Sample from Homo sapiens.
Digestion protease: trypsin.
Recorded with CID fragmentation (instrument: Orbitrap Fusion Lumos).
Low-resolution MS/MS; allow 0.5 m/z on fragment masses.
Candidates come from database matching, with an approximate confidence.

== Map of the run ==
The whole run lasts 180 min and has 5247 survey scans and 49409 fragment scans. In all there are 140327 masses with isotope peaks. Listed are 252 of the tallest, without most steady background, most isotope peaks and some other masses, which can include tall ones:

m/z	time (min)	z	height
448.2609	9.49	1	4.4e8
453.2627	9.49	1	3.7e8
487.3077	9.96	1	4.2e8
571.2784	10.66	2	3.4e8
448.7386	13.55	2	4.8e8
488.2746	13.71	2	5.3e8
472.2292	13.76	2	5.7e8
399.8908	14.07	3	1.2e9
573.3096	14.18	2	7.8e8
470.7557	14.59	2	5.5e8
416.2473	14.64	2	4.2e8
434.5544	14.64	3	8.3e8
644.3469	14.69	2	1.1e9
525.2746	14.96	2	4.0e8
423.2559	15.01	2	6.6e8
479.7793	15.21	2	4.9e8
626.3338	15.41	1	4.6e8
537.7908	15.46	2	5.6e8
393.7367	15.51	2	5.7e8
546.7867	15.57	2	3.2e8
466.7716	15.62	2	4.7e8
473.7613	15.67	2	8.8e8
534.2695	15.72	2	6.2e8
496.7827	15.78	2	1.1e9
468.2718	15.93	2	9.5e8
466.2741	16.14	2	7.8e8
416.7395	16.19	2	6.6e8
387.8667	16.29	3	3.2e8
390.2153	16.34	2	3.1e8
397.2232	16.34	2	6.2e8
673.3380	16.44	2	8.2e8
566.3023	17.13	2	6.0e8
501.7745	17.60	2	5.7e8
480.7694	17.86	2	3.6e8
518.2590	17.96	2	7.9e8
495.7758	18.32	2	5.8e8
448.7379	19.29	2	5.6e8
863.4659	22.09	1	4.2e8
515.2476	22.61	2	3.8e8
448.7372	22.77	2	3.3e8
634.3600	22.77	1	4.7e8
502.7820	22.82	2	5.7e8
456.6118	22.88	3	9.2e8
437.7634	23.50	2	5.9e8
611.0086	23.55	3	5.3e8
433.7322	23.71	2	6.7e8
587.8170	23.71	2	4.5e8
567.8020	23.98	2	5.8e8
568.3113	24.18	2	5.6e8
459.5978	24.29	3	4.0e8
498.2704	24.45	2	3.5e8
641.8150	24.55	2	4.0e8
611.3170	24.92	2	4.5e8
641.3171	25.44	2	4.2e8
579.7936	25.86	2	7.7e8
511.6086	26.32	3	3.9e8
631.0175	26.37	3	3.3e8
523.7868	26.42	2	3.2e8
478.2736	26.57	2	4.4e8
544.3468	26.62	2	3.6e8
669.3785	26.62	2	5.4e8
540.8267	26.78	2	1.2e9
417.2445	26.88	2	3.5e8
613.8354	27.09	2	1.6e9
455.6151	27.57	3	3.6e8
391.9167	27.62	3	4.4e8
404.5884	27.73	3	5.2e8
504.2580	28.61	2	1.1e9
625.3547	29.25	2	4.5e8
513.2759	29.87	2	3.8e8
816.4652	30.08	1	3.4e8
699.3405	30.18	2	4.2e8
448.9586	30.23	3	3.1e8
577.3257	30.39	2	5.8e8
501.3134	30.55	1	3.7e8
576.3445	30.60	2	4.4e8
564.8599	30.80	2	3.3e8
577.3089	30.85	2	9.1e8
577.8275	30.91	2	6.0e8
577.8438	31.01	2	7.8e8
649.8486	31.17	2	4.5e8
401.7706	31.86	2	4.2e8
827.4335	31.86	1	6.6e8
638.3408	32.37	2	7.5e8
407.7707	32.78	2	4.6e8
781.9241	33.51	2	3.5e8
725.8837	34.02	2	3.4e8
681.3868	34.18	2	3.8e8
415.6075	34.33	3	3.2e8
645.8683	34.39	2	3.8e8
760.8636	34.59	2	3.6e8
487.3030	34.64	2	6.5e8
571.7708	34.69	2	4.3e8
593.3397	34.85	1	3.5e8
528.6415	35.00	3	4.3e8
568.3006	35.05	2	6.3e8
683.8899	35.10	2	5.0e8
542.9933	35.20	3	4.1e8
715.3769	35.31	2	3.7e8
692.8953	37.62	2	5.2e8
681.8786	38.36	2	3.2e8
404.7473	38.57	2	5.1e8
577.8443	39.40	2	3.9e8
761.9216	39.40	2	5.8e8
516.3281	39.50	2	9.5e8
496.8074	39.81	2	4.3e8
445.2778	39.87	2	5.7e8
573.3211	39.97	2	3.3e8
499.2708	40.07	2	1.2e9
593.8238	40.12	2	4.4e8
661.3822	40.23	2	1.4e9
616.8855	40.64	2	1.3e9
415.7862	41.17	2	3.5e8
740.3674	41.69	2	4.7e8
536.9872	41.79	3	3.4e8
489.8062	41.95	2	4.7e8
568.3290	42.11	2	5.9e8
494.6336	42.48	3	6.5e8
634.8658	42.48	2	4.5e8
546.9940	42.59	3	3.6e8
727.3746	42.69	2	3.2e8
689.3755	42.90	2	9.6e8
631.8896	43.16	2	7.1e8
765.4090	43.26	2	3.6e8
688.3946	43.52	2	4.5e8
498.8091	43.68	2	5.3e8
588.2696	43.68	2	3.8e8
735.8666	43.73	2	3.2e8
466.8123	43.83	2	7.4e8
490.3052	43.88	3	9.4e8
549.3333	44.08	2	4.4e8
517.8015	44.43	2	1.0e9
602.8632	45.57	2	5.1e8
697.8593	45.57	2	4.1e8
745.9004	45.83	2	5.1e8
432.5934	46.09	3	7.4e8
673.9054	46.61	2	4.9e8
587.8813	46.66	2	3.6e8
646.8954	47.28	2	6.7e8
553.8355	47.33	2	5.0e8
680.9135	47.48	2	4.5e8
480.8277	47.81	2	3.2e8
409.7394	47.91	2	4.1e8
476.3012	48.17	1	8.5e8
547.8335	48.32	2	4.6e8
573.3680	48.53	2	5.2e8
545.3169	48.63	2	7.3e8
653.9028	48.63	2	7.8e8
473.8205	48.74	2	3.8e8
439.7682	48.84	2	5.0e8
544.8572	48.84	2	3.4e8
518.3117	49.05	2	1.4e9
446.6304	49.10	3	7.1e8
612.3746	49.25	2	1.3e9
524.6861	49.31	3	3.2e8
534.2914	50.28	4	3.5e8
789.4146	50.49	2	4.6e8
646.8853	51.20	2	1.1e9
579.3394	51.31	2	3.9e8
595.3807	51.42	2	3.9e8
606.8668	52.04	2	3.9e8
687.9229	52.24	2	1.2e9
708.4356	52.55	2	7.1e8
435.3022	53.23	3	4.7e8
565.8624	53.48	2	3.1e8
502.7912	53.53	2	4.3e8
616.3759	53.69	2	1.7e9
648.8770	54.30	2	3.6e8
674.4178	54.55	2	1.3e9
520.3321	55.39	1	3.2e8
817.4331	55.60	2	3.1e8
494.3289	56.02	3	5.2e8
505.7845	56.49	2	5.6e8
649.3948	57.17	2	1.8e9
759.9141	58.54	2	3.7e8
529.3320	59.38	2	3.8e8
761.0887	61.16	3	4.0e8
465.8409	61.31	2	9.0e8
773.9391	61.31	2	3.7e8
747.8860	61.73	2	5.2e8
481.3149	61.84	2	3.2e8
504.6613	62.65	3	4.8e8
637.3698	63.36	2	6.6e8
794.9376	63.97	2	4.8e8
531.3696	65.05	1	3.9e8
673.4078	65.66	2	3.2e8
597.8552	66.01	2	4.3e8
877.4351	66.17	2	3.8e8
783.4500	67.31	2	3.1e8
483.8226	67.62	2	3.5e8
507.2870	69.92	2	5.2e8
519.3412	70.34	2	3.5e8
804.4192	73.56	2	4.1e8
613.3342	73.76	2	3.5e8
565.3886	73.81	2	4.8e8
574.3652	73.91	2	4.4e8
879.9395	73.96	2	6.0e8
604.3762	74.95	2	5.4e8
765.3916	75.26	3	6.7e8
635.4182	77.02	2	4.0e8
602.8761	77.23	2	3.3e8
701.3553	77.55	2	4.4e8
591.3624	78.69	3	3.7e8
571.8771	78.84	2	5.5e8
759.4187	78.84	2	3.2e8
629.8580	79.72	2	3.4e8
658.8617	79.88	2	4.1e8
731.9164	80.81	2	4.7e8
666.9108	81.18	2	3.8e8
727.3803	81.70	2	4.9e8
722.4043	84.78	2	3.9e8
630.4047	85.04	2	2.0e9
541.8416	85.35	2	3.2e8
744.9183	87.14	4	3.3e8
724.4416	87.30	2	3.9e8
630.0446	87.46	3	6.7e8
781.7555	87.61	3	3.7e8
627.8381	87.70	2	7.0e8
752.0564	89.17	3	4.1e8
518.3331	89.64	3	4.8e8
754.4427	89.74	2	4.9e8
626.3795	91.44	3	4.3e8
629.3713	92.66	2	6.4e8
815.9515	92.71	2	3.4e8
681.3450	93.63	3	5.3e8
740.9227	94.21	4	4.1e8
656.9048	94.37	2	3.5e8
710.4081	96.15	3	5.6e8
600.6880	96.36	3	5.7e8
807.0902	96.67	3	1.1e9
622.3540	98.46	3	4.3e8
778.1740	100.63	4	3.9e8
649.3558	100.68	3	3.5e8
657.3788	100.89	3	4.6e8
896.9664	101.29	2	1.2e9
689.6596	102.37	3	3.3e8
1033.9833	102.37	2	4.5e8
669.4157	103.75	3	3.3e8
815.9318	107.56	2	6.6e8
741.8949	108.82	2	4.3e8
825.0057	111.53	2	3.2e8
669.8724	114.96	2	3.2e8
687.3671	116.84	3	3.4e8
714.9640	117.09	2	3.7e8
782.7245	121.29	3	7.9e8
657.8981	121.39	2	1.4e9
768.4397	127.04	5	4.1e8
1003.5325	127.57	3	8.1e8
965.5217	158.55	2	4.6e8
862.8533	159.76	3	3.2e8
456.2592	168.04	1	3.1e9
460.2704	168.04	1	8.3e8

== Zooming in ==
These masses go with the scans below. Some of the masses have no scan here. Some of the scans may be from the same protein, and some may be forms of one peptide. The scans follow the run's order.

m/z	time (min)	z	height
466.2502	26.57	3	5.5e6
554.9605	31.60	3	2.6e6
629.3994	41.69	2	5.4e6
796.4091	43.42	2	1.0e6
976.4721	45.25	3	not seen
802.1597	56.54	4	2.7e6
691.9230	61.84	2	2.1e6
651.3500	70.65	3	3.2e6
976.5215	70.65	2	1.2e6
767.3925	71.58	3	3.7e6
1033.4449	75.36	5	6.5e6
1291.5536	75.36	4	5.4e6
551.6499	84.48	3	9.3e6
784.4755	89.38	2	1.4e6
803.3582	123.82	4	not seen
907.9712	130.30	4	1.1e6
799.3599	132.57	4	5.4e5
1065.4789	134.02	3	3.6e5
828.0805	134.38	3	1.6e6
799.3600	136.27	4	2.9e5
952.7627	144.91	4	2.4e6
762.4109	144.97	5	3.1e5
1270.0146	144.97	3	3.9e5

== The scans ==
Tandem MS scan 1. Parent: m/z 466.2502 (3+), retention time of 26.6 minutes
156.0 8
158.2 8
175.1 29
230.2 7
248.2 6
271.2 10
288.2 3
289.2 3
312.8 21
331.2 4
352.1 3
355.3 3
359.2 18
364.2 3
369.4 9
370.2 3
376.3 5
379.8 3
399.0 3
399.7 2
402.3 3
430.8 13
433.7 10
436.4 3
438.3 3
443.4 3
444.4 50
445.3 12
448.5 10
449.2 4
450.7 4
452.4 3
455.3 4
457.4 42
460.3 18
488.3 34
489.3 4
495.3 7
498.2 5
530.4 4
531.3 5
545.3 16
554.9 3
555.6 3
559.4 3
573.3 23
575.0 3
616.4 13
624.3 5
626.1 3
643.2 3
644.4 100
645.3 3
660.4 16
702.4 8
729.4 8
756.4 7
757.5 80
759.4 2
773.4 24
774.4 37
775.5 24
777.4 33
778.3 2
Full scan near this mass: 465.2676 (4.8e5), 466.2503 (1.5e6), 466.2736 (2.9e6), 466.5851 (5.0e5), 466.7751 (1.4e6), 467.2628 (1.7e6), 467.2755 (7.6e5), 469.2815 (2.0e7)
Putative peptide: [+229.1629]-QHEIEELNR (0.99)
Protein: A-kinase anchor protein 9 (AKAP9, Q99996)
Peak annotations:
- 175.1: y1
- 773.4: y6
- 312.8: b3^2
- 460.3: precursor-H2O^3
- 660.4: y5
- 271.2: y2-H2O
- 433.7: b5^2
- 369.4: b4^2
- 158.2: y1-NH3
- 495.3: b2
- 624.3: b3
- 531.3: y4
- 554.9: b7^2
- 402.3: y3

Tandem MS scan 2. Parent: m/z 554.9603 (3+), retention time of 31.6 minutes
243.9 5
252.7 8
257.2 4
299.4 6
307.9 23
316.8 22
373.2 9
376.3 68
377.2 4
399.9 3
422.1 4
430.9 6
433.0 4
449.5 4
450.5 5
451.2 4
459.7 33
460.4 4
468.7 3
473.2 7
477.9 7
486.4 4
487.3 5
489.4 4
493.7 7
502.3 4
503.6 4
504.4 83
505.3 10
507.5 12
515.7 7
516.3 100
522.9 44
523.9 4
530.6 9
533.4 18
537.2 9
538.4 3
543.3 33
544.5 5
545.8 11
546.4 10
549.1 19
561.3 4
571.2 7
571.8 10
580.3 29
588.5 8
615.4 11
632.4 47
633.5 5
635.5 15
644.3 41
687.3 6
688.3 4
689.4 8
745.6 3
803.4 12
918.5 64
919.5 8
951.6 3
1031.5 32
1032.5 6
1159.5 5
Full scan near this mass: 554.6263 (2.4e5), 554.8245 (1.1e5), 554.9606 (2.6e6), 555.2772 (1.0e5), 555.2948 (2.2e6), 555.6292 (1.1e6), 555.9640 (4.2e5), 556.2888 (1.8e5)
Putative peptide: [+229.1629]-GGEDTNDLQQK[+229.1629] (0.99)
Protein: Protein Wiz (WIZ, O95785)
Peak annotations:
- 516.3: b8^2
- 504.4: y2
- 376.3: y1
- 918.5: b7
- 632.4: y3
- 644.3: b10^2
- 459.7: b7^2
- 1031.5: b8
- 580.3: b9^2
- 316.8: y3^2
- 549.1: precursor-H2O^3
- 635.5: b10-H2O^2
- 803.4: b6
- 507.5: b8-H2O^2
- 615.4: y3-NH3
- 505.3: y2 iso1
- 373.2: y4^2
- 252.7: y2^2
- 919.5: b7 iso1
- 689.4: b5
- 473.2: b3
- 1032.5: b8 iso1
- 430.9: y5^2
- 487.3: y2-NH3
- 633.5: y3 iso1
- 1159.5: b9
- 377.2: y1 iso1
- 486.4: y2-H2O
- 745.6: y4

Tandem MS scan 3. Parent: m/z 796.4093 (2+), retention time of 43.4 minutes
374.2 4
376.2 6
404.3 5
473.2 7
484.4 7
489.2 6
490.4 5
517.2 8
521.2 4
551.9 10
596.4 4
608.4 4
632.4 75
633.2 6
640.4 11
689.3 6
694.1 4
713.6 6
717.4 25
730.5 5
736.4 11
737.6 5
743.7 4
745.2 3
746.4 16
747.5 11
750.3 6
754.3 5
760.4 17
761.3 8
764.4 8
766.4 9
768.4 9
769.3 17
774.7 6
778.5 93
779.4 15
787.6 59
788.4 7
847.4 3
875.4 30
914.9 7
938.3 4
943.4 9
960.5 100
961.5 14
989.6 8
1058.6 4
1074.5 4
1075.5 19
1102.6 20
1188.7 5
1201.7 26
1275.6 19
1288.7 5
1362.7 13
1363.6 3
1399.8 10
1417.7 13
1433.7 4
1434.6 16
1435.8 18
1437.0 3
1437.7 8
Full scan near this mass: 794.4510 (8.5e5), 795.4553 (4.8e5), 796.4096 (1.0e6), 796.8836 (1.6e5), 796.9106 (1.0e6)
Putative peptide: [+229.1629]-SSIDNENLVSER (0.99)
Protein: A-kinase anchor protein 9 (AKAP9, Q99996)
Peak annotations:
- 960.5: y8
- 632.4: b4
- 787.6: precursor-H2O^2
- 875.4: b6
- 1201.7: b9
- 717.4: y6
- 1102.6: b8
- 1075.5: y9
- 1275.6: y11
- 746.4: b5
- 961.5: y8 iso1
- 1417.7: b11
- 1399.8: b11-H2O
- 943.4: y8-NH3
- 517.2: b3
- 989.6: b7
- 473.2: y4-NH3
- 376.2: a2
- 633.2: b4 iso1
- 1288.7: b10
- 1188.7: y10
- 404.3: b2
- 374.2: y3-NH3

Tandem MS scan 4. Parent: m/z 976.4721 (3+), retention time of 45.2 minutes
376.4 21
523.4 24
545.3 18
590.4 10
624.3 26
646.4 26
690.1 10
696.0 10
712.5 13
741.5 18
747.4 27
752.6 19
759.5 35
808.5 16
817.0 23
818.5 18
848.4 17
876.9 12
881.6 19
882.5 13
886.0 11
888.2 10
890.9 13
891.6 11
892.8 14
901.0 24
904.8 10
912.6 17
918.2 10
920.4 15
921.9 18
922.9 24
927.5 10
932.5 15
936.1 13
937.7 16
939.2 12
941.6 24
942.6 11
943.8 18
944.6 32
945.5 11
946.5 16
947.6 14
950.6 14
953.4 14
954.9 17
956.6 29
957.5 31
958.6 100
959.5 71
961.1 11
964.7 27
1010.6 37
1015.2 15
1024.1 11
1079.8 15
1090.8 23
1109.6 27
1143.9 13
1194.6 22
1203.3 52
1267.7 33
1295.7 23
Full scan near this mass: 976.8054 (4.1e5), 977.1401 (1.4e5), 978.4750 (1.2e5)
Putative peptide: [+229.1629]-NSSTQTQNGNENQGEVEEQTFK[+229.1629] (0.99)
Protein: A-kinase anchor protein 9 (AKAP9, Q99996)
Peak annotations:
- 958.6: b7-H2O
- 1203.3: b20^2
- 1010.6: y6
- 1267.7: b21-H2O^2
- 747.4: b5
- 1109.6: y7
- 624.3: y3
- 523.4: y2
- 817.0: b13^2
- 1295.7: y9
- 376.4: y1
- 752.6: y4
- 881.6: y5
- 848.4: b6
- 1015.2: b17-H2O^2
- 890.9: y13^2
- 712.5: y10^2
- 882.5: y5 iso1
- 1024.1: b17^2
- 696.0: b11^2

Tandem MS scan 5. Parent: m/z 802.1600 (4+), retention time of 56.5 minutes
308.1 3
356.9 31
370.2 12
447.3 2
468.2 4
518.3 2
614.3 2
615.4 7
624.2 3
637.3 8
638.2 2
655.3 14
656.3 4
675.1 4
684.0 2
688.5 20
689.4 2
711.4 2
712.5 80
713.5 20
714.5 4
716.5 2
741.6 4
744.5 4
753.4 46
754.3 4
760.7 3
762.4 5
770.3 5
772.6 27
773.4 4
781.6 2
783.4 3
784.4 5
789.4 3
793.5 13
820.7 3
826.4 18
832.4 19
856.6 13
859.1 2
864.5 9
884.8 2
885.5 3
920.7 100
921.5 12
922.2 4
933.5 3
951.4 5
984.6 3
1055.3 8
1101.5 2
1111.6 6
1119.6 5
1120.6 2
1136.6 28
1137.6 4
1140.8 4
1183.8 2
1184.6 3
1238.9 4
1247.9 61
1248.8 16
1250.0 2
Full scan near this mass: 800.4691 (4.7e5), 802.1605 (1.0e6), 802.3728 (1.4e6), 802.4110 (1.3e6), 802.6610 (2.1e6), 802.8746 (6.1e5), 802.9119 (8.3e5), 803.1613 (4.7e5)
Putative peptide: [+229.1629]-DRAEEPM[+15.9949]ATEPAPAGAPGDLGSQPPAAK[+229.1629] (0.99)
Protein: Clustered mitochondria protein homolog (CLUH, O75153)
Peak annotations:
- 920.7: b16^2
- 712.5: y5
- 1247.9: b23^2
- 356.9: y5^2
- 772.6: b12^2
- 713.5: y5 iso1
- 688.5: b10^2
- 832.4: y16^2
- 856.6: b14^2
- 1055.3: b19^2
- 615.4: y4
- 1111.6: b20^2
- 783.4: y15^2
- 984.6: y8
- 447.3: y2
- 1183.8: b22^2
- 684.0: y12^2
- 884.8: b15^2
- 518.3: y3

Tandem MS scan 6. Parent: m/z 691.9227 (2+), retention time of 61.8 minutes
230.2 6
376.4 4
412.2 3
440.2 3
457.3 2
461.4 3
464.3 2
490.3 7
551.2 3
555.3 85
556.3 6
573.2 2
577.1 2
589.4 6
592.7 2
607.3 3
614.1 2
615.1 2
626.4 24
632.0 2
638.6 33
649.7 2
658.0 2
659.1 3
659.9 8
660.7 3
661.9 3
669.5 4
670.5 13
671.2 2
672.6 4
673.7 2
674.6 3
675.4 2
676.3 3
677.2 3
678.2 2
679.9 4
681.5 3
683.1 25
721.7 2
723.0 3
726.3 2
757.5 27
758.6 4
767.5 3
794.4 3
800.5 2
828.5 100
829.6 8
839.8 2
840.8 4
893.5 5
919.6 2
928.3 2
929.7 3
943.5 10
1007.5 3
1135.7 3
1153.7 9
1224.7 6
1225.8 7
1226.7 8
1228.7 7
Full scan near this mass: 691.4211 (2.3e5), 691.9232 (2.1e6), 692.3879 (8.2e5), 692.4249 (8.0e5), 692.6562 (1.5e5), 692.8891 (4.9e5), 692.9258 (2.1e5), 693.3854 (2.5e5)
Putative peptide: [+229.1629]-PLDAPAVNK[+229.1629] (0.99)
Protein: Protein Wiz (WIZ, O95785)
Peak annotations:
- 828.5: y6
- 555.3: b3
- 757.5: y5
- 683.1: precursor-H2O^2
- 626.4: b4
- 943.5: y7
- 829.6: y6 iso1
- 490.3: y2
- 556.3: b3 iso1
- 589.4: y3
- 893.5: b7
- 376.4: y1
- 758.6: y5 iso1
- 1007.5: b8
- 794.4: b6

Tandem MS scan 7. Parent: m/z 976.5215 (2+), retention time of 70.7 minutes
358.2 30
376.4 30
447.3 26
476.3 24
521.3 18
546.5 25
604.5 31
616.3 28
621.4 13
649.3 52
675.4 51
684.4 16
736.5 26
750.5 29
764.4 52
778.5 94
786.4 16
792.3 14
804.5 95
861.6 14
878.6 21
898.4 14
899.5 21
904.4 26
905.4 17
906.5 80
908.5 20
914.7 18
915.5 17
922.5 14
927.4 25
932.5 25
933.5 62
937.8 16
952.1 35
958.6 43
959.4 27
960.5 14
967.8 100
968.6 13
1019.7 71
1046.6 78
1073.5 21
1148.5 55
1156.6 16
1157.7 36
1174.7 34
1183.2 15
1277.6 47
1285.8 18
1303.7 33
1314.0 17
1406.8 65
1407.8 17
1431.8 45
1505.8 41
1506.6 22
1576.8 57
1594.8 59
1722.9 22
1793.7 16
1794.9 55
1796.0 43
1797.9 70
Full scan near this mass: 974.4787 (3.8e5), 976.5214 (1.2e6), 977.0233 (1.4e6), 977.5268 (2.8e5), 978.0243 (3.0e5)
Putative peptide: [+229.1629]-QYQEQLEEEVAK[+229.1629] (0.99)
Protein: A-kinase anchor protein 9 (AKAP9, Q99996)
Peak annotations:
- 967.8: precursor-H2O^2
- 804.5: y5
- 778.5: b4
- 906.5: b5
- 1046.6: y7
- 1406.8: b9
- 933.5: y6
- 1594.8: y11
- 1576.8: b11
- 1148.5: b7
- 649.3: b3
- 675.4: y4
- 1277.6: b8
- 1431.8: y10
- 1505.8: b10
- 1174.7: y8
- 1303.7: y9
- 358.2: b1
- 376.4: y1
- 447.3: y2
- 546.5: y3
- 1506.6: b10 iso1
- 1285.8: y9-H2O
- 521.3: b2
- 1407.8: b9 iso1
- 1156.6: y8-H2O
- 786.4: y5-H2O
- 621.4: a3

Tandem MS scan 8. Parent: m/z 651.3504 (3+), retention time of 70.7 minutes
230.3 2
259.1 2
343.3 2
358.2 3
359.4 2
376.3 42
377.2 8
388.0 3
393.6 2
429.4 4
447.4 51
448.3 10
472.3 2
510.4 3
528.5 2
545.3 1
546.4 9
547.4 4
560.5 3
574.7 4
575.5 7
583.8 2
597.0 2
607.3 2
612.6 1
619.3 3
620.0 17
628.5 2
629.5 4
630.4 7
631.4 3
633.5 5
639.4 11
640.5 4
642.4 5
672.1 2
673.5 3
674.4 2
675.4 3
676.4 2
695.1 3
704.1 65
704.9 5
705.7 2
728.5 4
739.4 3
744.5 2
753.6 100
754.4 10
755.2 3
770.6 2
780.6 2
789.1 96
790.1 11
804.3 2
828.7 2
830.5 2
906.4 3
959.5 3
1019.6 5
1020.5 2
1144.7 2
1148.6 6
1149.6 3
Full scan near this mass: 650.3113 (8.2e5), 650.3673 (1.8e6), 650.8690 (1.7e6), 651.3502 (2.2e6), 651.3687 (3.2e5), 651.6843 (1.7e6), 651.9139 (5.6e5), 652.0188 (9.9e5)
Same neutral mass as scan 7, in a different charge state and at about the same time. Recurring here: scan 7's b5, b7, y1, y2, y3 and y4.
Putative peptide: [+229.1629]-QYQEQLEEEVAK[+229.1629] (0.99)
Protein: A-kinase anchor protein 9 (AKAP9, Q99996)
Peak annotations:
- 753.6: b10^2
- 789.1: b11^2
- 704.1: b9^2
- 447.4: y2
- 376.3: y1
- 639.4: b8^2
- 448.3: y2 iso1
- 546.4: y3
- 377.2: y1 iso1
- 630.4: b8-H2O^2
- 1148.6: b7
- 1019.6: b6
- 574.7: b7^2
- 429.4: y2-H2O
- 547.4: y3 iso1
- 1149.6: b7 iso1
- 675.4: y4
- 510.4: b6^2
- 906.4: b5
- 1020.5: b6 iso1

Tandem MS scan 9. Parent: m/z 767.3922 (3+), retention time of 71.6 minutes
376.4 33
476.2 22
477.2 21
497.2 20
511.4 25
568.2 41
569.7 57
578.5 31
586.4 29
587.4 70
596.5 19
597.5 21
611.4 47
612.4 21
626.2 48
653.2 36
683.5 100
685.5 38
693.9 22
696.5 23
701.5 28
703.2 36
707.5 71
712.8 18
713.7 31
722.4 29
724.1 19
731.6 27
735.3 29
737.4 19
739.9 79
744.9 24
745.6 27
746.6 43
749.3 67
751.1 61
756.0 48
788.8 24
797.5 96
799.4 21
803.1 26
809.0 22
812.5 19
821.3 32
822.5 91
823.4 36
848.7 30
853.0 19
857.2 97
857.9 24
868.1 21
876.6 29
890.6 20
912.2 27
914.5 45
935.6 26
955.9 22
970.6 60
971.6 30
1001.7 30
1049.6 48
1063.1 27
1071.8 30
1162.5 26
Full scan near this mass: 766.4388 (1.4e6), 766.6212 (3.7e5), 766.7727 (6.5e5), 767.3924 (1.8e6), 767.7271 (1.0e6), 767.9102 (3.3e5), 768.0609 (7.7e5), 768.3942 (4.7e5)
Putative peptide: [+229.1629]-ELDPDDSHLNLDETTK[+229.1629] (0.99)
Protein: Bromodomain-containing protein 9 (BRD9, Q9H8M2)
Peak annotations:
- 683.5: b10^2
- 797.5: b12^2
- 822.5: y5
- 739.9: b11^2
- 707.5: y4
- 587.4: b3
- 569.7: b8^2
- 626.2: b9^2
- 1049.6: y7
- 914.5: b6
- 823.4: y5 iso1
- 376.4: y1
- 578.5: y3
- 848.7: y13-H2O^2
- 1001.7: b7
- 935.6: y6
- 809.0: y12^2
- 693.9: y10^2
- 853.0: b13-H2O^2

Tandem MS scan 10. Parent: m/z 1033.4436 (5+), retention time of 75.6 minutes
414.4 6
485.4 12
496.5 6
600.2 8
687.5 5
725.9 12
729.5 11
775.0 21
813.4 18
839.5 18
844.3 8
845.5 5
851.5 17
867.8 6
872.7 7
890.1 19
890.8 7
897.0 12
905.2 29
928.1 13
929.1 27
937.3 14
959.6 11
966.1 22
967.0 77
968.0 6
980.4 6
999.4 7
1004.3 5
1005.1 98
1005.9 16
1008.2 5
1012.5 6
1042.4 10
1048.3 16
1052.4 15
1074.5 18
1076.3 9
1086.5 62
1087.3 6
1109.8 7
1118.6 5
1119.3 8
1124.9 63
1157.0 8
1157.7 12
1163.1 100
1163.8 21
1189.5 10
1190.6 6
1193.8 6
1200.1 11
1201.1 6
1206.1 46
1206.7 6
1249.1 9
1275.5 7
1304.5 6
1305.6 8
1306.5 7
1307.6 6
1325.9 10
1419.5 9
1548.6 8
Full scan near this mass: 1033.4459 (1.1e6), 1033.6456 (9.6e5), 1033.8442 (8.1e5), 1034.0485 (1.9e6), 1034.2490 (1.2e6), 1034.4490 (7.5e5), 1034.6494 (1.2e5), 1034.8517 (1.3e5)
Putative peptide: [+229.1629]-LAADEDDDDDDEEDDDEDDDDDDFDDEEAEEK[+229.1629]APVK[+229.1629]K[+229.1629] (0.99)
Protein: Nucleophosmin (NPM1, P06748)
Peak annotations:
- 1163.1: y24^3
- 1005.1: y20^3
- 1124.9: b18-H2O^2 or y23^3
- 1086.5: y22^3
- 1206.1: y25^3
- 839.5: b13^2
- 1074.5: b8
- 1048.3: y21^3
- 485.4: b3
- 897.0: b14^2
- 729.5: b5
- 959.6: b7
- 1325.9: y28^3
- 1189.5: b9
- 1076.3: b17^2
- 1419.5: b11
- 1249.1: b20^2 or y26^3
- 844.3: b6 or y9^2
- 600.2: b4
- 1548.6: b12
- 414.4: b2
- 1304.5: b10
- 1190.6: b9 iso1

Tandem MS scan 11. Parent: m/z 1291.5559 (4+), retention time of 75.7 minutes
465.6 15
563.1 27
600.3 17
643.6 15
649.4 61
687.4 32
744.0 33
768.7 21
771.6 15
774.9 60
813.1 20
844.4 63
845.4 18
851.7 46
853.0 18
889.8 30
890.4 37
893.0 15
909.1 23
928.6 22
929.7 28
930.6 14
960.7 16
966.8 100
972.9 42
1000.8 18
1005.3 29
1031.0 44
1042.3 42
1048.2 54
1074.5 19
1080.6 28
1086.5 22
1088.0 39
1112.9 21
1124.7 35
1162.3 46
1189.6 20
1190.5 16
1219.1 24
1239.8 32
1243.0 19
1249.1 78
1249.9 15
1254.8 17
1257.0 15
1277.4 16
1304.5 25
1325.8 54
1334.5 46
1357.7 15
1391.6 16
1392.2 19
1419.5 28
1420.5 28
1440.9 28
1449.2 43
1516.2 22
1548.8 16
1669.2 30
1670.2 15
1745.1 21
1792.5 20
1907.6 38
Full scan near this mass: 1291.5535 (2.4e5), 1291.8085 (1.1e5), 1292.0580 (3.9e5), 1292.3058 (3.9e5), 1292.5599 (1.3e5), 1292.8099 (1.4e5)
Same neutral mass as scan 10, in a different charge state and at about the same time. The peaks in common include scan 10's b8, b9, b10, b11, b12, y21^3, y22^3 and y28^3.
Putative peptide: [+229.1629]-LAADEDDDDDDEEDDDEDDDDDDFDDEEAEEK[+229.1629]APVK[+229.1629]K[+229.1629] (0.99)
Protein: Nucleophosmin (NPM1, P06748)
Peak annotations:
- 966.8: y19^3
- 1249.1: b20^2 or y26^3
- 844.4: b6
- 1048.2: y21^3
- 1325.8: y28^3
- 1334.5: y17^2
- 1449.2: y19^2
- 1907.6: b15
- 1124.7: y23^3
- 744.0: y7^2
- 1420.5: b11 iso1
- 1440.9: y31^3 or y19-NH3^2
- 929.7: y4
- 1419.5: b11
- 1304.5: b10
- 1219.1: y15^2
- 1086.5: y22^3
- 1189.6: b9
- 1792.5: b14
- 1074.5: b8
- 1392.2: y18^2
- 845.4: b6 iso1
- 1000.8: y5
- 600.3: b4
- 1548.8: b12
- 1190.5: b9 iso1
- 465.6: y4^2
- 930.6: y4 iso1

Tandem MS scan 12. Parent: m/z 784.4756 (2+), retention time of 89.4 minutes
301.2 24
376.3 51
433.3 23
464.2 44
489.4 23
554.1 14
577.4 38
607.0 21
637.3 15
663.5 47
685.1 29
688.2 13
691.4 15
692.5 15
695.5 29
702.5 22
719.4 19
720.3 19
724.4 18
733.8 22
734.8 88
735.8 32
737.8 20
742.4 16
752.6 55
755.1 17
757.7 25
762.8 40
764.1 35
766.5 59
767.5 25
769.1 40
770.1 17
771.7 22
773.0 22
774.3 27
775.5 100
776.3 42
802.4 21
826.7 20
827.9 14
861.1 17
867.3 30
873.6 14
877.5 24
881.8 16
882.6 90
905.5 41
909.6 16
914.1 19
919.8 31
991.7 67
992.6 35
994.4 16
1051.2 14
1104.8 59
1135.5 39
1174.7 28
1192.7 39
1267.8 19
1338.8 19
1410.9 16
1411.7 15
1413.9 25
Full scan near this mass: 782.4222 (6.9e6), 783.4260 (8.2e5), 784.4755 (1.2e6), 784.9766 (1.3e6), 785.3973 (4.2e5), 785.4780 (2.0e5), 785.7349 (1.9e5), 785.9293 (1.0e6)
Putative peptide: [+229.1629]-AYINTISSLK[+229.1629] (0.99)
Protein: A-kinase anchor protein 9 (AKAP9, Q99996)
Peak annotations:
- 775.5: precursor-H2O^2
- 991.7: y7
- 1104.8: y8
- 376.3: y1
- 663.5: y4
- 464.2: b2
- 905.5: b6
- 1192.7: b9
- 577.4: b3
- 1174.7: b9-H2O
- 301.2: b1
- 877.5: y6
- 489.4: y2
- 1267.8: y9
- 691.4: b4

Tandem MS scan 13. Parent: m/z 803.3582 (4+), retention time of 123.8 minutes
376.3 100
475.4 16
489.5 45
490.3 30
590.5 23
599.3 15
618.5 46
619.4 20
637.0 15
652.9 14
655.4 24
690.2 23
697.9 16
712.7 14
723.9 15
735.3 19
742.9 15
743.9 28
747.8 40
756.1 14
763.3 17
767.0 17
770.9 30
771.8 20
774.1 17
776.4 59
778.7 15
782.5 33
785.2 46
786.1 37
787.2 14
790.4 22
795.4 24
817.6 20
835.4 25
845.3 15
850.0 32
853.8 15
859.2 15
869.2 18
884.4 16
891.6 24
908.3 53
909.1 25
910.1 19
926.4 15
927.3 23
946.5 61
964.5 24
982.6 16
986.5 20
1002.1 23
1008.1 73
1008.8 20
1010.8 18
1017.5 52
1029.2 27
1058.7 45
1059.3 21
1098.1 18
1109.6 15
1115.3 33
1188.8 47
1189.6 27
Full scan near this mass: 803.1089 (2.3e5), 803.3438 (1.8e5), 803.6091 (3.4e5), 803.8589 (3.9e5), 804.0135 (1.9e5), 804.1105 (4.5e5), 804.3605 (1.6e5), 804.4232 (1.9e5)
Putative peptide: [+42.0106]-M[+15.9949]EDSMDM[+15.9949]DMSPLRPQNYLFGC[+57.0215]ELK[+229.1629] (0.30) or [+42.0106]-M[+15.9949]EDSM[+15.9949]DMDMSPLRPQNYLFGC[+57.0215]ELK[+229.1629] (0.25) or [+42.0106]-MEDSM[+15.9949]DM[+15.9949]DMSPLRPQNYLFGC[+57.0215]ELK[+229.1629] (0.20) or [+42.0106]-M[+15.9949]EDSMDMDM[+15.9949]SPLRPQNYLFGC[+57.0215]ELK[+229.1629] (0.15)
The fragments leave the site open.
Protein: Nucleophosmin (NPM1, P06748)
Peak annotations under the best match:
- 376.3: y1
- 1008.1: y23^3
- 1188.8: b19^2
- 618.5: y3
- 489.5: y2
- 1058.7: b17^2
- 1115.3: b18^2
- 1029.2: b8
- 835.4: y5
- 964.5: y6-H2O
- 619.4: y3 iso1
- 982.6: y6 or y14^2

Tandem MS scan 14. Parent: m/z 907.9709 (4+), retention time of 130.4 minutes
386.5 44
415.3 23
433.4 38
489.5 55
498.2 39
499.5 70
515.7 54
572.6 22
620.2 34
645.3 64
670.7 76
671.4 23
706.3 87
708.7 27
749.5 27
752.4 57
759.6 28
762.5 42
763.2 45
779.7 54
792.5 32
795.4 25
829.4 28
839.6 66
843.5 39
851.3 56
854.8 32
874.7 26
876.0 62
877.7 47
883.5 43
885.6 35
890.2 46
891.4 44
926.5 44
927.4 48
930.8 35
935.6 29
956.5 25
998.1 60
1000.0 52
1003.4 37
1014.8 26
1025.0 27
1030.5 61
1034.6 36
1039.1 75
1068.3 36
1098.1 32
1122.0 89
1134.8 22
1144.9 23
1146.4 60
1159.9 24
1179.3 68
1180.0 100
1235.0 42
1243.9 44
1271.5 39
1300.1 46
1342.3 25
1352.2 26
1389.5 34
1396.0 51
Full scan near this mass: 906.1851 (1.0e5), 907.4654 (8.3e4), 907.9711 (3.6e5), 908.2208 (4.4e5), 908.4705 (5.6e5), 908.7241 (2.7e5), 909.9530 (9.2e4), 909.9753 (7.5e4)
Putative peptide: [+229.1629]-GVIPSSLFLQDDEDDDELAGK[+229.1629]SPEDLPLR (0.99)
Protein: Wolframin (WFS1, O76024)
Peak annotations:
- 1180.0: y19^2
- 1122.0: y18^2
- 499.5: b3
- 839.6: y7
- 1000.0: y16^2
- 1396.0: b22^2
- 1300.1: y21^2
- 926.5: y8
- 386.5: b2
- 1243.9: y20^2
- 883.5: b7
- 1352.2: b21^2
- 671.4: y10^2
- 572.6: b9^2

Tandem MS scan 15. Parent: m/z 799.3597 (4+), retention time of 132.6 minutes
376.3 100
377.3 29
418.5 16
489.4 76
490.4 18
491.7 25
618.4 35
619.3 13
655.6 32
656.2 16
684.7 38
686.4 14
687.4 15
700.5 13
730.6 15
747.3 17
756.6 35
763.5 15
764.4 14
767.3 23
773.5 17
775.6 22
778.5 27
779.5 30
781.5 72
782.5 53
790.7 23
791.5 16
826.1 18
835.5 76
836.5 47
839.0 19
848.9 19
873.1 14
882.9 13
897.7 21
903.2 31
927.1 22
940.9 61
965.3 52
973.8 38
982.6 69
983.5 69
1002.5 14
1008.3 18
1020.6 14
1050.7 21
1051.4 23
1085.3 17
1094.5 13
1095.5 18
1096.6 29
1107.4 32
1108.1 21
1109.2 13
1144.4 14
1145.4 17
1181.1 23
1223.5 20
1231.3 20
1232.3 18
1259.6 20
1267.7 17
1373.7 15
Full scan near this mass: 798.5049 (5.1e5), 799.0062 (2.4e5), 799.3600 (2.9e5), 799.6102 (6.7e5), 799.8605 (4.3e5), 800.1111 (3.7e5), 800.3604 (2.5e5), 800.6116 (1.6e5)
Putative peptide: [+42.0106]-M[+15.9949]EDSMDMDMSPLRPQNYLFGC[+57.0215]ELK[+229.1629] (0.50) or [+42.0106]-MEDSM[+15.9949]DMDMSPLRPQNYLFGC[+57.0215]ELK[+229.1629] (0.30) or [+42.0106]-MEDSMDM[+15.9949]DMSPLRPQNYLFGC[+57.0215]ELK[+229.1629] (0.10)
The fragments leave the site open.
Protein: Nucleophosmin (NPM1, P06748)
Peak annotations under the best match:
- 376.3: y1
- 489.4: y2
- 835.5: y5
- 982.6: y6
- 836.5: y5 iso1
- 684.7: y15^3
- 618.4: y3
- 1107.4: b18^2
- 655.6: y14^3
- 377.3: y1 iso1
- 778.5: y4
- 767.3: b6
- 1050.7: b17^2
- 1231.3: b10
- 839.0: b14-H2O^2
- 1232.3: b10 iso1
- 1095.5: y7
- 490.4: y2 iso1
- 418.5: y5^2
- 1144.4: b9
- 619.3: y3 iso1

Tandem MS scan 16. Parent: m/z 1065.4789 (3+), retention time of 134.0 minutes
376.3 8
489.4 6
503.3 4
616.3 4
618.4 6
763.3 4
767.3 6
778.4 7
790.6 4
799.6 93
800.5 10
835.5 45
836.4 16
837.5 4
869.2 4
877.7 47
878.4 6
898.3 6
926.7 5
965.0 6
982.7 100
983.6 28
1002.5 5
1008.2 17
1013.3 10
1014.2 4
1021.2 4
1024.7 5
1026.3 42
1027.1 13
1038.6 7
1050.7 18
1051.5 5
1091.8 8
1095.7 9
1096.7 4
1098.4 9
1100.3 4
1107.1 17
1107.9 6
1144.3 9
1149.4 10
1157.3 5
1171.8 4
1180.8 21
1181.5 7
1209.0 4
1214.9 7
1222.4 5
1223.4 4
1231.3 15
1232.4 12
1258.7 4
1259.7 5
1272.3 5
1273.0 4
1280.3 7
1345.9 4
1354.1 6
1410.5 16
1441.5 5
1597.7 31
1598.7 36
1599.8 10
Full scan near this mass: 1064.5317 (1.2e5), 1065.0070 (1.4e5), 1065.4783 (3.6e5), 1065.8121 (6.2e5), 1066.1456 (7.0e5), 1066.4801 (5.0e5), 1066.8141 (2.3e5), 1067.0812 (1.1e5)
Putative peptide: [+42.0106]-MEDSM[+15.9949]DMDMSPLRPQNYLFGC[+57.0215]ELK[+229.1629] (0.60) or [+42.0106]-M[+15.9949]EDSMDMDMSPLRPQNYLFGC[+57.0215]ELK[+229.1629] (0.35) or [+42.0106]-MEDSMDM[+15.9949]DMSPLRPQNYLFGC[+57.0215]ELK[+229.1629] (0.05)
The fragments leave the site open.
Protein: Nucleophosmin (NPM1, P06748)
Peak annotations under the best match:
- 982.7: y14^2
- 799.6: b13^2 or y11^2
- 877.7: y12^2
- 835.5: y5
- 1026.3: y15^2
- 1598.7: b13 iso1
- 1597.7: b13
- 1180.8: b19^2
- 1050.7: b17^2
- 1107.1: b18^2
- 1008.2: y23^3
- 1410.5: b23^2
- 836.4: y5 iso1
- 1231.3: b10
- 1232.4: b10 iso1
- 1149.4: y17^2
- 1013.3: b8
- 1098.4: b18-H2O^2 or b18-NH3^2
- 1144.3: b9
- 1095.7: y7
- 376.3: y1
- 1091.8: y16^2
- 778.4: y4
- 1214.9: y18^2
- 618.4: y3
- 767.3: b6
- 489.4: y2
- 898.3: b7
- 1441.5: b12
- 1272.3: y19^2
- 1014.2: b8 iso1
- 1345.9: y20^2
- 1258.7: y8
- 1209.0: b20^2
- 1096.7: y7 iso1

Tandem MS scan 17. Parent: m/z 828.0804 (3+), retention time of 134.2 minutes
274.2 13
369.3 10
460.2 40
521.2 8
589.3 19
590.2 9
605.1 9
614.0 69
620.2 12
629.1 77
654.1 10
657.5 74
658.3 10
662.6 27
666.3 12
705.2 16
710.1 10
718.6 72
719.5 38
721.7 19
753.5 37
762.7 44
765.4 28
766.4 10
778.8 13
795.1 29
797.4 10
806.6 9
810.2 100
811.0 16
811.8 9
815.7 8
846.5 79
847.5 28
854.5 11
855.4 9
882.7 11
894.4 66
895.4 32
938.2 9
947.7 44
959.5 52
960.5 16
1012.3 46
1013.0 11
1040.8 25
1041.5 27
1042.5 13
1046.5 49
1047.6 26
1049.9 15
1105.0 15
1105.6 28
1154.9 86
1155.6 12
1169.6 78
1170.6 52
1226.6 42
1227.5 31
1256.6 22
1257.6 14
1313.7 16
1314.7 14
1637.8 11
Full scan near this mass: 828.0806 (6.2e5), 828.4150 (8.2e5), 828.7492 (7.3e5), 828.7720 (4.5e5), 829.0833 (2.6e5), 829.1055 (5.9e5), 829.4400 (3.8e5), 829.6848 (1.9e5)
Putative peptide: [+229.1629]-FC[+57.0215]EVEFQGPLSIQEEWVR (0.99)
Protein: Protein Wiz (WIZ, O95785)
Peak annotations:
- 810.2: b12-H2O^2
- 1154.9: b17^2
- 846.5: y6
- 1169.6: b7
- 629.1: y10^2
- 657.5: y11^2
- 718.6: b10^2 or y5
- 614.0: b8^2
- 894.4: b5
- 1170.6: b7 iso1
- 959.5: y7
- 1046.5: y8
- 1012.3: b15^2
- 947.7: b14^2
- 762.7: b11^2
- 1226.6: b8
- 460.2: y3
- 753.5: b11-H2O^2
- 895.4: b5 iso1
- 1227.5: b8 iso1
- 795.1: y13^2
- 765.4: b4
- 847.5: y6 iso1
- 662.6: b9^2
- 1041.5: b6
- 1047.6: y8 iso1
- 1256.6: y10
- 589.3: y4
- 721.7: y12^2
- 960.5: y7 iso1
- 1313.7: y11
- 1105.0: b16^2
- 1257.6: y10 iso1
- 1314.7: y11 iso1
- 274.2: y2
- 1042.5: b6 iso1
- 666.3: b3
- 710.1: b10-H2O^2
- 766.4: b4 iso1
- 590.2: y4 iso1

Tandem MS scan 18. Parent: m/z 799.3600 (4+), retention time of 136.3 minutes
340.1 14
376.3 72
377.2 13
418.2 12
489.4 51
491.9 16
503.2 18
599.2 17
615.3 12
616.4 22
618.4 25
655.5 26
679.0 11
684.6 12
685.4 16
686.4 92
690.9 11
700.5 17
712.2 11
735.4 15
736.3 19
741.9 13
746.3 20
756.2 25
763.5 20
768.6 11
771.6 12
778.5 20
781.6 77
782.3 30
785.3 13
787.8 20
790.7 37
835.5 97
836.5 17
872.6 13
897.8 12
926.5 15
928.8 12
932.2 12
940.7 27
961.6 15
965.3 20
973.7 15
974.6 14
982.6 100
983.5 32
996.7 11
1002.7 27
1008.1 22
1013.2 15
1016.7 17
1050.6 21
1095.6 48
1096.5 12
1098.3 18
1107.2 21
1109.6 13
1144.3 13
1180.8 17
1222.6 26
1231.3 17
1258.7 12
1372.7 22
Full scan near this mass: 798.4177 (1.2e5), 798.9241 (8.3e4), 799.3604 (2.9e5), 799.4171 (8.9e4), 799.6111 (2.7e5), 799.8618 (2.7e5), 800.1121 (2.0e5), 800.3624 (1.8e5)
Putative peptide: [+42.0106]-M[+15.9949]EDSMDMDMSPLRPQNYLFGC[+57.0215]ELK[+229.1629] (0.45) or [+42.0106]-MEDSMDM[+15.9949]DMSPLRPQNYLFGC[+57.0215]ELK[+229.1629] (0.25) or [+42.0106]-MEDSM[+15.9949]DMDMSPLRPQNYLFGC[+57.0215]ELK[+229.1629] (0.25)
The fragments leave the site open.
Protein: Nucleophosmin (NPM1, P06748)
Peak annotations under the best match:
- 982.6: y6
- 835.5: y5
- 376.3: y1
- 489.4: y2
- 1095.6: y7
- 983.5: y6 iso1
- 1002.7: y23^3
- 618.4: y3
- 1372.7: y9
- 1050.6: b17^2
- 1107.2: b18^2
- 778.5: y4
- 503.2: b4-H2O
- 1180.8: b19^2
- 836.5: y5 iso1
- 1231.3: b10
- 491.9: y6^2
- 973.7: y14-H2O^2
- 377.2: y1 iso1
- 1144.3: b9
- 1096.5: y7 iso1
- 418.2: y5^2
- 1258.7: y8
- 712.2: b12-H2O^2

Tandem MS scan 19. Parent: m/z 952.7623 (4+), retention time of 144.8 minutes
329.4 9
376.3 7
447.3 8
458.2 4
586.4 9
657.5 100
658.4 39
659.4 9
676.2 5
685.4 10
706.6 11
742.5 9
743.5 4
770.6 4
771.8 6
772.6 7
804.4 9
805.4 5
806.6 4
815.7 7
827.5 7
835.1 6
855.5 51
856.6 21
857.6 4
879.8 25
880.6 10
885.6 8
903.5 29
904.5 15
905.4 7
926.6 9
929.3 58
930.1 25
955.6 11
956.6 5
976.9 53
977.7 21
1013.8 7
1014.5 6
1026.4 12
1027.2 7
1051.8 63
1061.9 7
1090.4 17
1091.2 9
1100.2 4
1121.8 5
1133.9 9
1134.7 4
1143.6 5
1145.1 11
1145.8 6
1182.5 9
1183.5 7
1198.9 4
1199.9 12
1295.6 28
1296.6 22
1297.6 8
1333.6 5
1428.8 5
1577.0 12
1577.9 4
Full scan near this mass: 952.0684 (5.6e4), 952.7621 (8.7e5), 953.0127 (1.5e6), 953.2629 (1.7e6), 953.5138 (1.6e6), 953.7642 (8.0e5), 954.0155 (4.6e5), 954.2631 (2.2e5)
Putative peptide: [+229.1629]-IQDVGLVPMGGVM[+15.9949]SGAVPAAAAQEAVEEDIPIAK[+229.1629] (0.75) or [+229.1629]-IQDVGLVPM[+15.9949]GGVMSGAVPAAAAQEAVEEDIPIAK[+229.1629] (0.25)
The fragments leave the site open.
Protein: Large ribosomal subunit protein bL12m (MRPL12, P52815)
Peak annotations under the best match:
- 657.5: y4
- 1051.8: b8
- 929.3: b17^2
- 976.9: y17^2
- 855.5: b6
- 658.4: y4 iso1
- 879.8: b16^2
- 856.6: b6 iso1
- 1090.4: y20^2
- 1026.4: y18^2
- 685.4: b4
- 742.5: b5
- 329.4: y4^2
- 586.4: b3
- 926.6: a7
- 1133.9: y21^2
- 885.6: y6
- 447.3: y2
- 376.3: y1
- 1014.5: y7
- 1143.6: y8
- 770.6: y5
- 743.5: b5 iso1

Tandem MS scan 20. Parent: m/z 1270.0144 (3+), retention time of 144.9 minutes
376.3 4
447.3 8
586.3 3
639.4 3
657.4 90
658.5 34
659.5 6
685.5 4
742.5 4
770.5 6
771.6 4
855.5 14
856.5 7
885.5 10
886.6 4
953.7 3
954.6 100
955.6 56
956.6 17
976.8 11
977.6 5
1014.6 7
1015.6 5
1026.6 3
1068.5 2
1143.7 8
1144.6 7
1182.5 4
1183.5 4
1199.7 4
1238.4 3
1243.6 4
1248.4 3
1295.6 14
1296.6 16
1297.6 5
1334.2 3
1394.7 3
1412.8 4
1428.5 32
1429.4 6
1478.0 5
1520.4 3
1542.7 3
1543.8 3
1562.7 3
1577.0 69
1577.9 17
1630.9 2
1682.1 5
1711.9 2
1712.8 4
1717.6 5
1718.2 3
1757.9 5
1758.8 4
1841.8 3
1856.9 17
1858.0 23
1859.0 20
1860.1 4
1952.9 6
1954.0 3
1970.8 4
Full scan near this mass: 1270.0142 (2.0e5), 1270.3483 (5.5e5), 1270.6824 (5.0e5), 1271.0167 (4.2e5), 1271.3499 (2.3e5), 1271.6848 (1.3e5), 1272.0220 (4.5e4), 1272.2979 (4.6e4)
Putative peptide: [+229.1629]-IQDVGLVPMGGVM[+15.9949]SGAVPAAAAQEAVEEDIPIAK[+229.1629] (0.85) or [+229.1629]-IQDVGLVPM[+15.9949]GGVMSGAVPAAAAQEAVEEDIPIAK[+229.1629] (0.10)
The fragments leave the site open.
Protein: Large ribosomal subunit protein bL12m (MRPL12, P52815)
Peak annotations under the best match:
- 954.6: b7
- 657.4: y4
- 955.6: b7 iso1
- 658.5: y4 iso1
- 1858.0: b17 iso1
- 1856.9: b17
- 1296.6: b11
- 855.5: b6
- 1295.6: y10-H2O
- 976.8: y17^2
- 885.5: y6
- 447.3: y2
- 1143.7: y8
- 1014.6: y7
- 856.5: b6 iso1
- 770.5: y5
- 1297.6: b11 iso1
- 1015.6: y7 iso1
- 1757.9: b16
- 1712.8: y14
- 685.5: b4
- 376.3: y1
- 771.6: y5 iso1
- 742.5: b5
- 1182.5: b9
- 1758.8: b16 iso1
- 886.6: y6 iso1
- 639.4: y4-H2O
- 1542.7: b13
- 586.3: b3
- 1543.8: b13 iso1

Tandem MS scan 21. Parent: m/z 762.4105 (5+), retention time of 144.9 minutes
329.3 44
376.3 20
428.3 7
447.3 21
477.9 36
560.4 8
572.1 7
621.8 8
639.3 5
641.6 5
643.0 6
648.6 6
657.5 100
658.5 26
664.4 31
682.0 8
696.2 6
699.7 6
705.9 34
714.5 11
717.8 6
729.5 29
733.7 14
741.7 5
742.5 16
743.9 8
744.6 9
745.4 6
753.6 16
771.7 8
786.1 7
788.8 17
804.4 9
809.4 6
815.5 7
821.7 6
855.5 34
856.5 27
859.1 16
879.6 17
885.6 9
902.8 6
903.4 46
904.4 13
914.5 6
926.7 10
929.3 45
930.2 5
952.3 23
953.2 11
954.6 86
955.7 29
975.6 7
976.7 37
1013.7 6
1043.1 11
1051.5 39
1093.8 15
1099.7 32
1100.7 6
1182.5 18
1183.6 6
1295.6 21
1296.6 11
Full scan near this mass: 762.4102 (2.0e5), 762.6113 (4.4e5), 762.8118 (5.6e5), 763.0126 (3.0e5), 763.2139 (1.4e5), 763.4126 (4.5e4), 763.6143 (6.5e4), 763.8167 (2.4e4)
Same neutral mass as scan 20, at another charge and at about the same time. The peaks in common include scan 20's b6, b7, b9, y1, y2, y4, y6 and y17^2.
Putative peptide: [+229.1629]-IQDVGLVPMGGVM[+15.9949]SGAVPAAAAQEAVEEDIPIAK[+229.1629] (0.65) or [+229.1629]-IQDVGLVPM[+15.9949]GGVMSGAVPAAAAQEAVEEDIPIAK[+229.1629] (0.30)
The fragments leave the site open.
Protein: Large ribosomal subunit protein bL12m (MRPL12, P52815)
Peak annotations under the best match:
- 657.5: y4
- 954.6: b7
- 929.3: b17^2
- 329.3: y4^2
- 1051.5: b8
- 976.7: y17^2
- 477.9: b7^2
- 855.5: b6
- 955.7: b7 iso1
- 658.5: y4 iso1
- 447.3: y2
- 376.3: y1
- 1182.5: b9
- 879.6: b16^2
- 753.6: y5-NH3
- 742.5: b5
- 714.5: a5
- 885.6: y6
- 560.4: y3
- 621.8: y9^2
- 786.1: y12^2
- 821.7: y13^2
- 639.3: y4-H2O

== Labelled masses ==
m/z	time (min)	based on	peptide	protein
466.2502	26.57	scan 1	[+229.1629]-QHEIEELNR	AKAP9
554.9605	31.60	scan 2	[+229.1629]-GGEDTNDLQQK[+229.1629]	WIZ
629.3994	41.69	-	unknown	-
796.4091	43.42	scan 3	[+229.1629]-SSIDNENLVSER	AKAP9
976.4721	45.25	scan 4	[+229.1629]-NSSTQTQNGNENQGEVEEQTFK[+229.1629]	AKAP9
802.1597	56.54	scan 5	[+229.1629]-DRAEEPM[+15.9949]ATEPAPAGAPGDLGSQPPAAK[+229.1629]	CLUH
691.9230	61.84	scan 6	[+229.1629]-PLDAPAVNK[+229.1629]	WIZ
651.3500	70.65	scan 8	[+229.1629]-QYQEQLEEEVAK[+229.1629]	AKAP9
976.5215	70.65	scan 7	[+229.1629]-QYQEQLEEEVAK[+229.1629]	AKAP9
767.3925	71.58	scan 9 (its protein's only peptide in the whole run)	[+229.1629]-ELDPDDSHLNLDETTK[+229.1629]	BRD9 (rests on one peptide)
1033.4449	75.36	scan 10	[+229.1629]-LAADEDDDDDDEEDDDEDDDDDDFDDEEAEEK[+229.1629]APVK[+229.1629]K[+229.1629]	NPM1
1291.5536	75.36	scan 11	[+229.1629]-LAADEDDDDDDEEDDDEDDDDDDFDDEEAEEK[+229.1629]APVK[+229.1629]K[+229.1629]	NPM1
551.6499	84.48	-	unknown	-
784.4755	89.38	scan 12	[+229.1629]-AYINTISSLK[+229.1629]	AKAP9
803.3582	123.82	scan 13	[+42.0106]-M[+15.9949]EDSMDM[+15.9949]DMSPLRPQNYLFGC[+57.0215]ELK[+229.1629] (site uncertain)	NPM1
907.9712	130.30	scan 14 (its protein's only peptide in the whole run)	[+229.1629]-GVIPSSLFLQDDEDDDELAGK[+229.1629]SPEDLPLR	WFS1 (rests on one peptide)
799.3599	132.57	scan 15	[+42.0106]-M[+15.9949]EDSMDMDMSPLRPQNYLFGC[+57.0215]ELK[+229.1629] (site uncertain)	NPM1
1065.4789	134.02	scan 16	[+42.0106]-MEDSM[+15.9949]DMDMSPLRPQNYLFGC[+57.0215]ELK[+229.1629] (site uncertain)	NPM1
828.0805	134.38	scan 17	[+229.1629]-FC[+57.0215]EVEFQGPLSIQEEWVR	WIZ
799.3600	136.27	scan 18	[+42.0106]-M[+15.9949]EDSMDMDMSPLRPQNYLFGC[+57.0215]ELK[+229.1629] (site uncertain)	NPM1
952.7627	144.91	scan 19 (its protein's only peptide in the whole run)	[+229.1629]-IQDVGLVPMGGVM[+15.9949]SGAVPAAAAQEAVEEDIPIAK[+229.1629] (site uncertain)	MRPL12 (rests on one peptide)
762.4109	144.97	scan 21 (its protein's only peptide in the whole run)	[+229.1629]-IQDVGLVPMGGVM[+15.9949]SGAVPAAAAQEAVEEDIPIAK[+229.1629] (site uncertain)	MRPL12 (rests on one peptide)
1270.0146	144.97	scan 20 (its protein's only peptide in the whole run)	[+229.1629]-IQDVGLVPMGGVM[+15.9949]SGAVPAAAAQEAVEEDIPIAK[+229.1629] (site uncertain)	MRPL12 (rests on one peptide)

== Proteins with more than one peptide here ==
- Scans 1, 3, 4, 7, 8 and 12: 5 peptides of A-kinase anchor protein 9 (AKAP9, Q99996). These scans cover residues 168-176, 1435-1446, 1641-1652, 1680-1701 and 2986-2995 of its 3907 residues.
- Scans 2, 6 and 17: 3 peptides of Protein Wiz (WIZ, O95785). These scans cover residues 956-964, 1550-1560 and 1600-1617 of its 1651 residues.
- Scans 10, 11, 13, 15, 16 and 18: 2 peptides of Nucleophosmin (NPM1, P06748). These scans cover residues 1-24 and 158-194 of its 294 residues.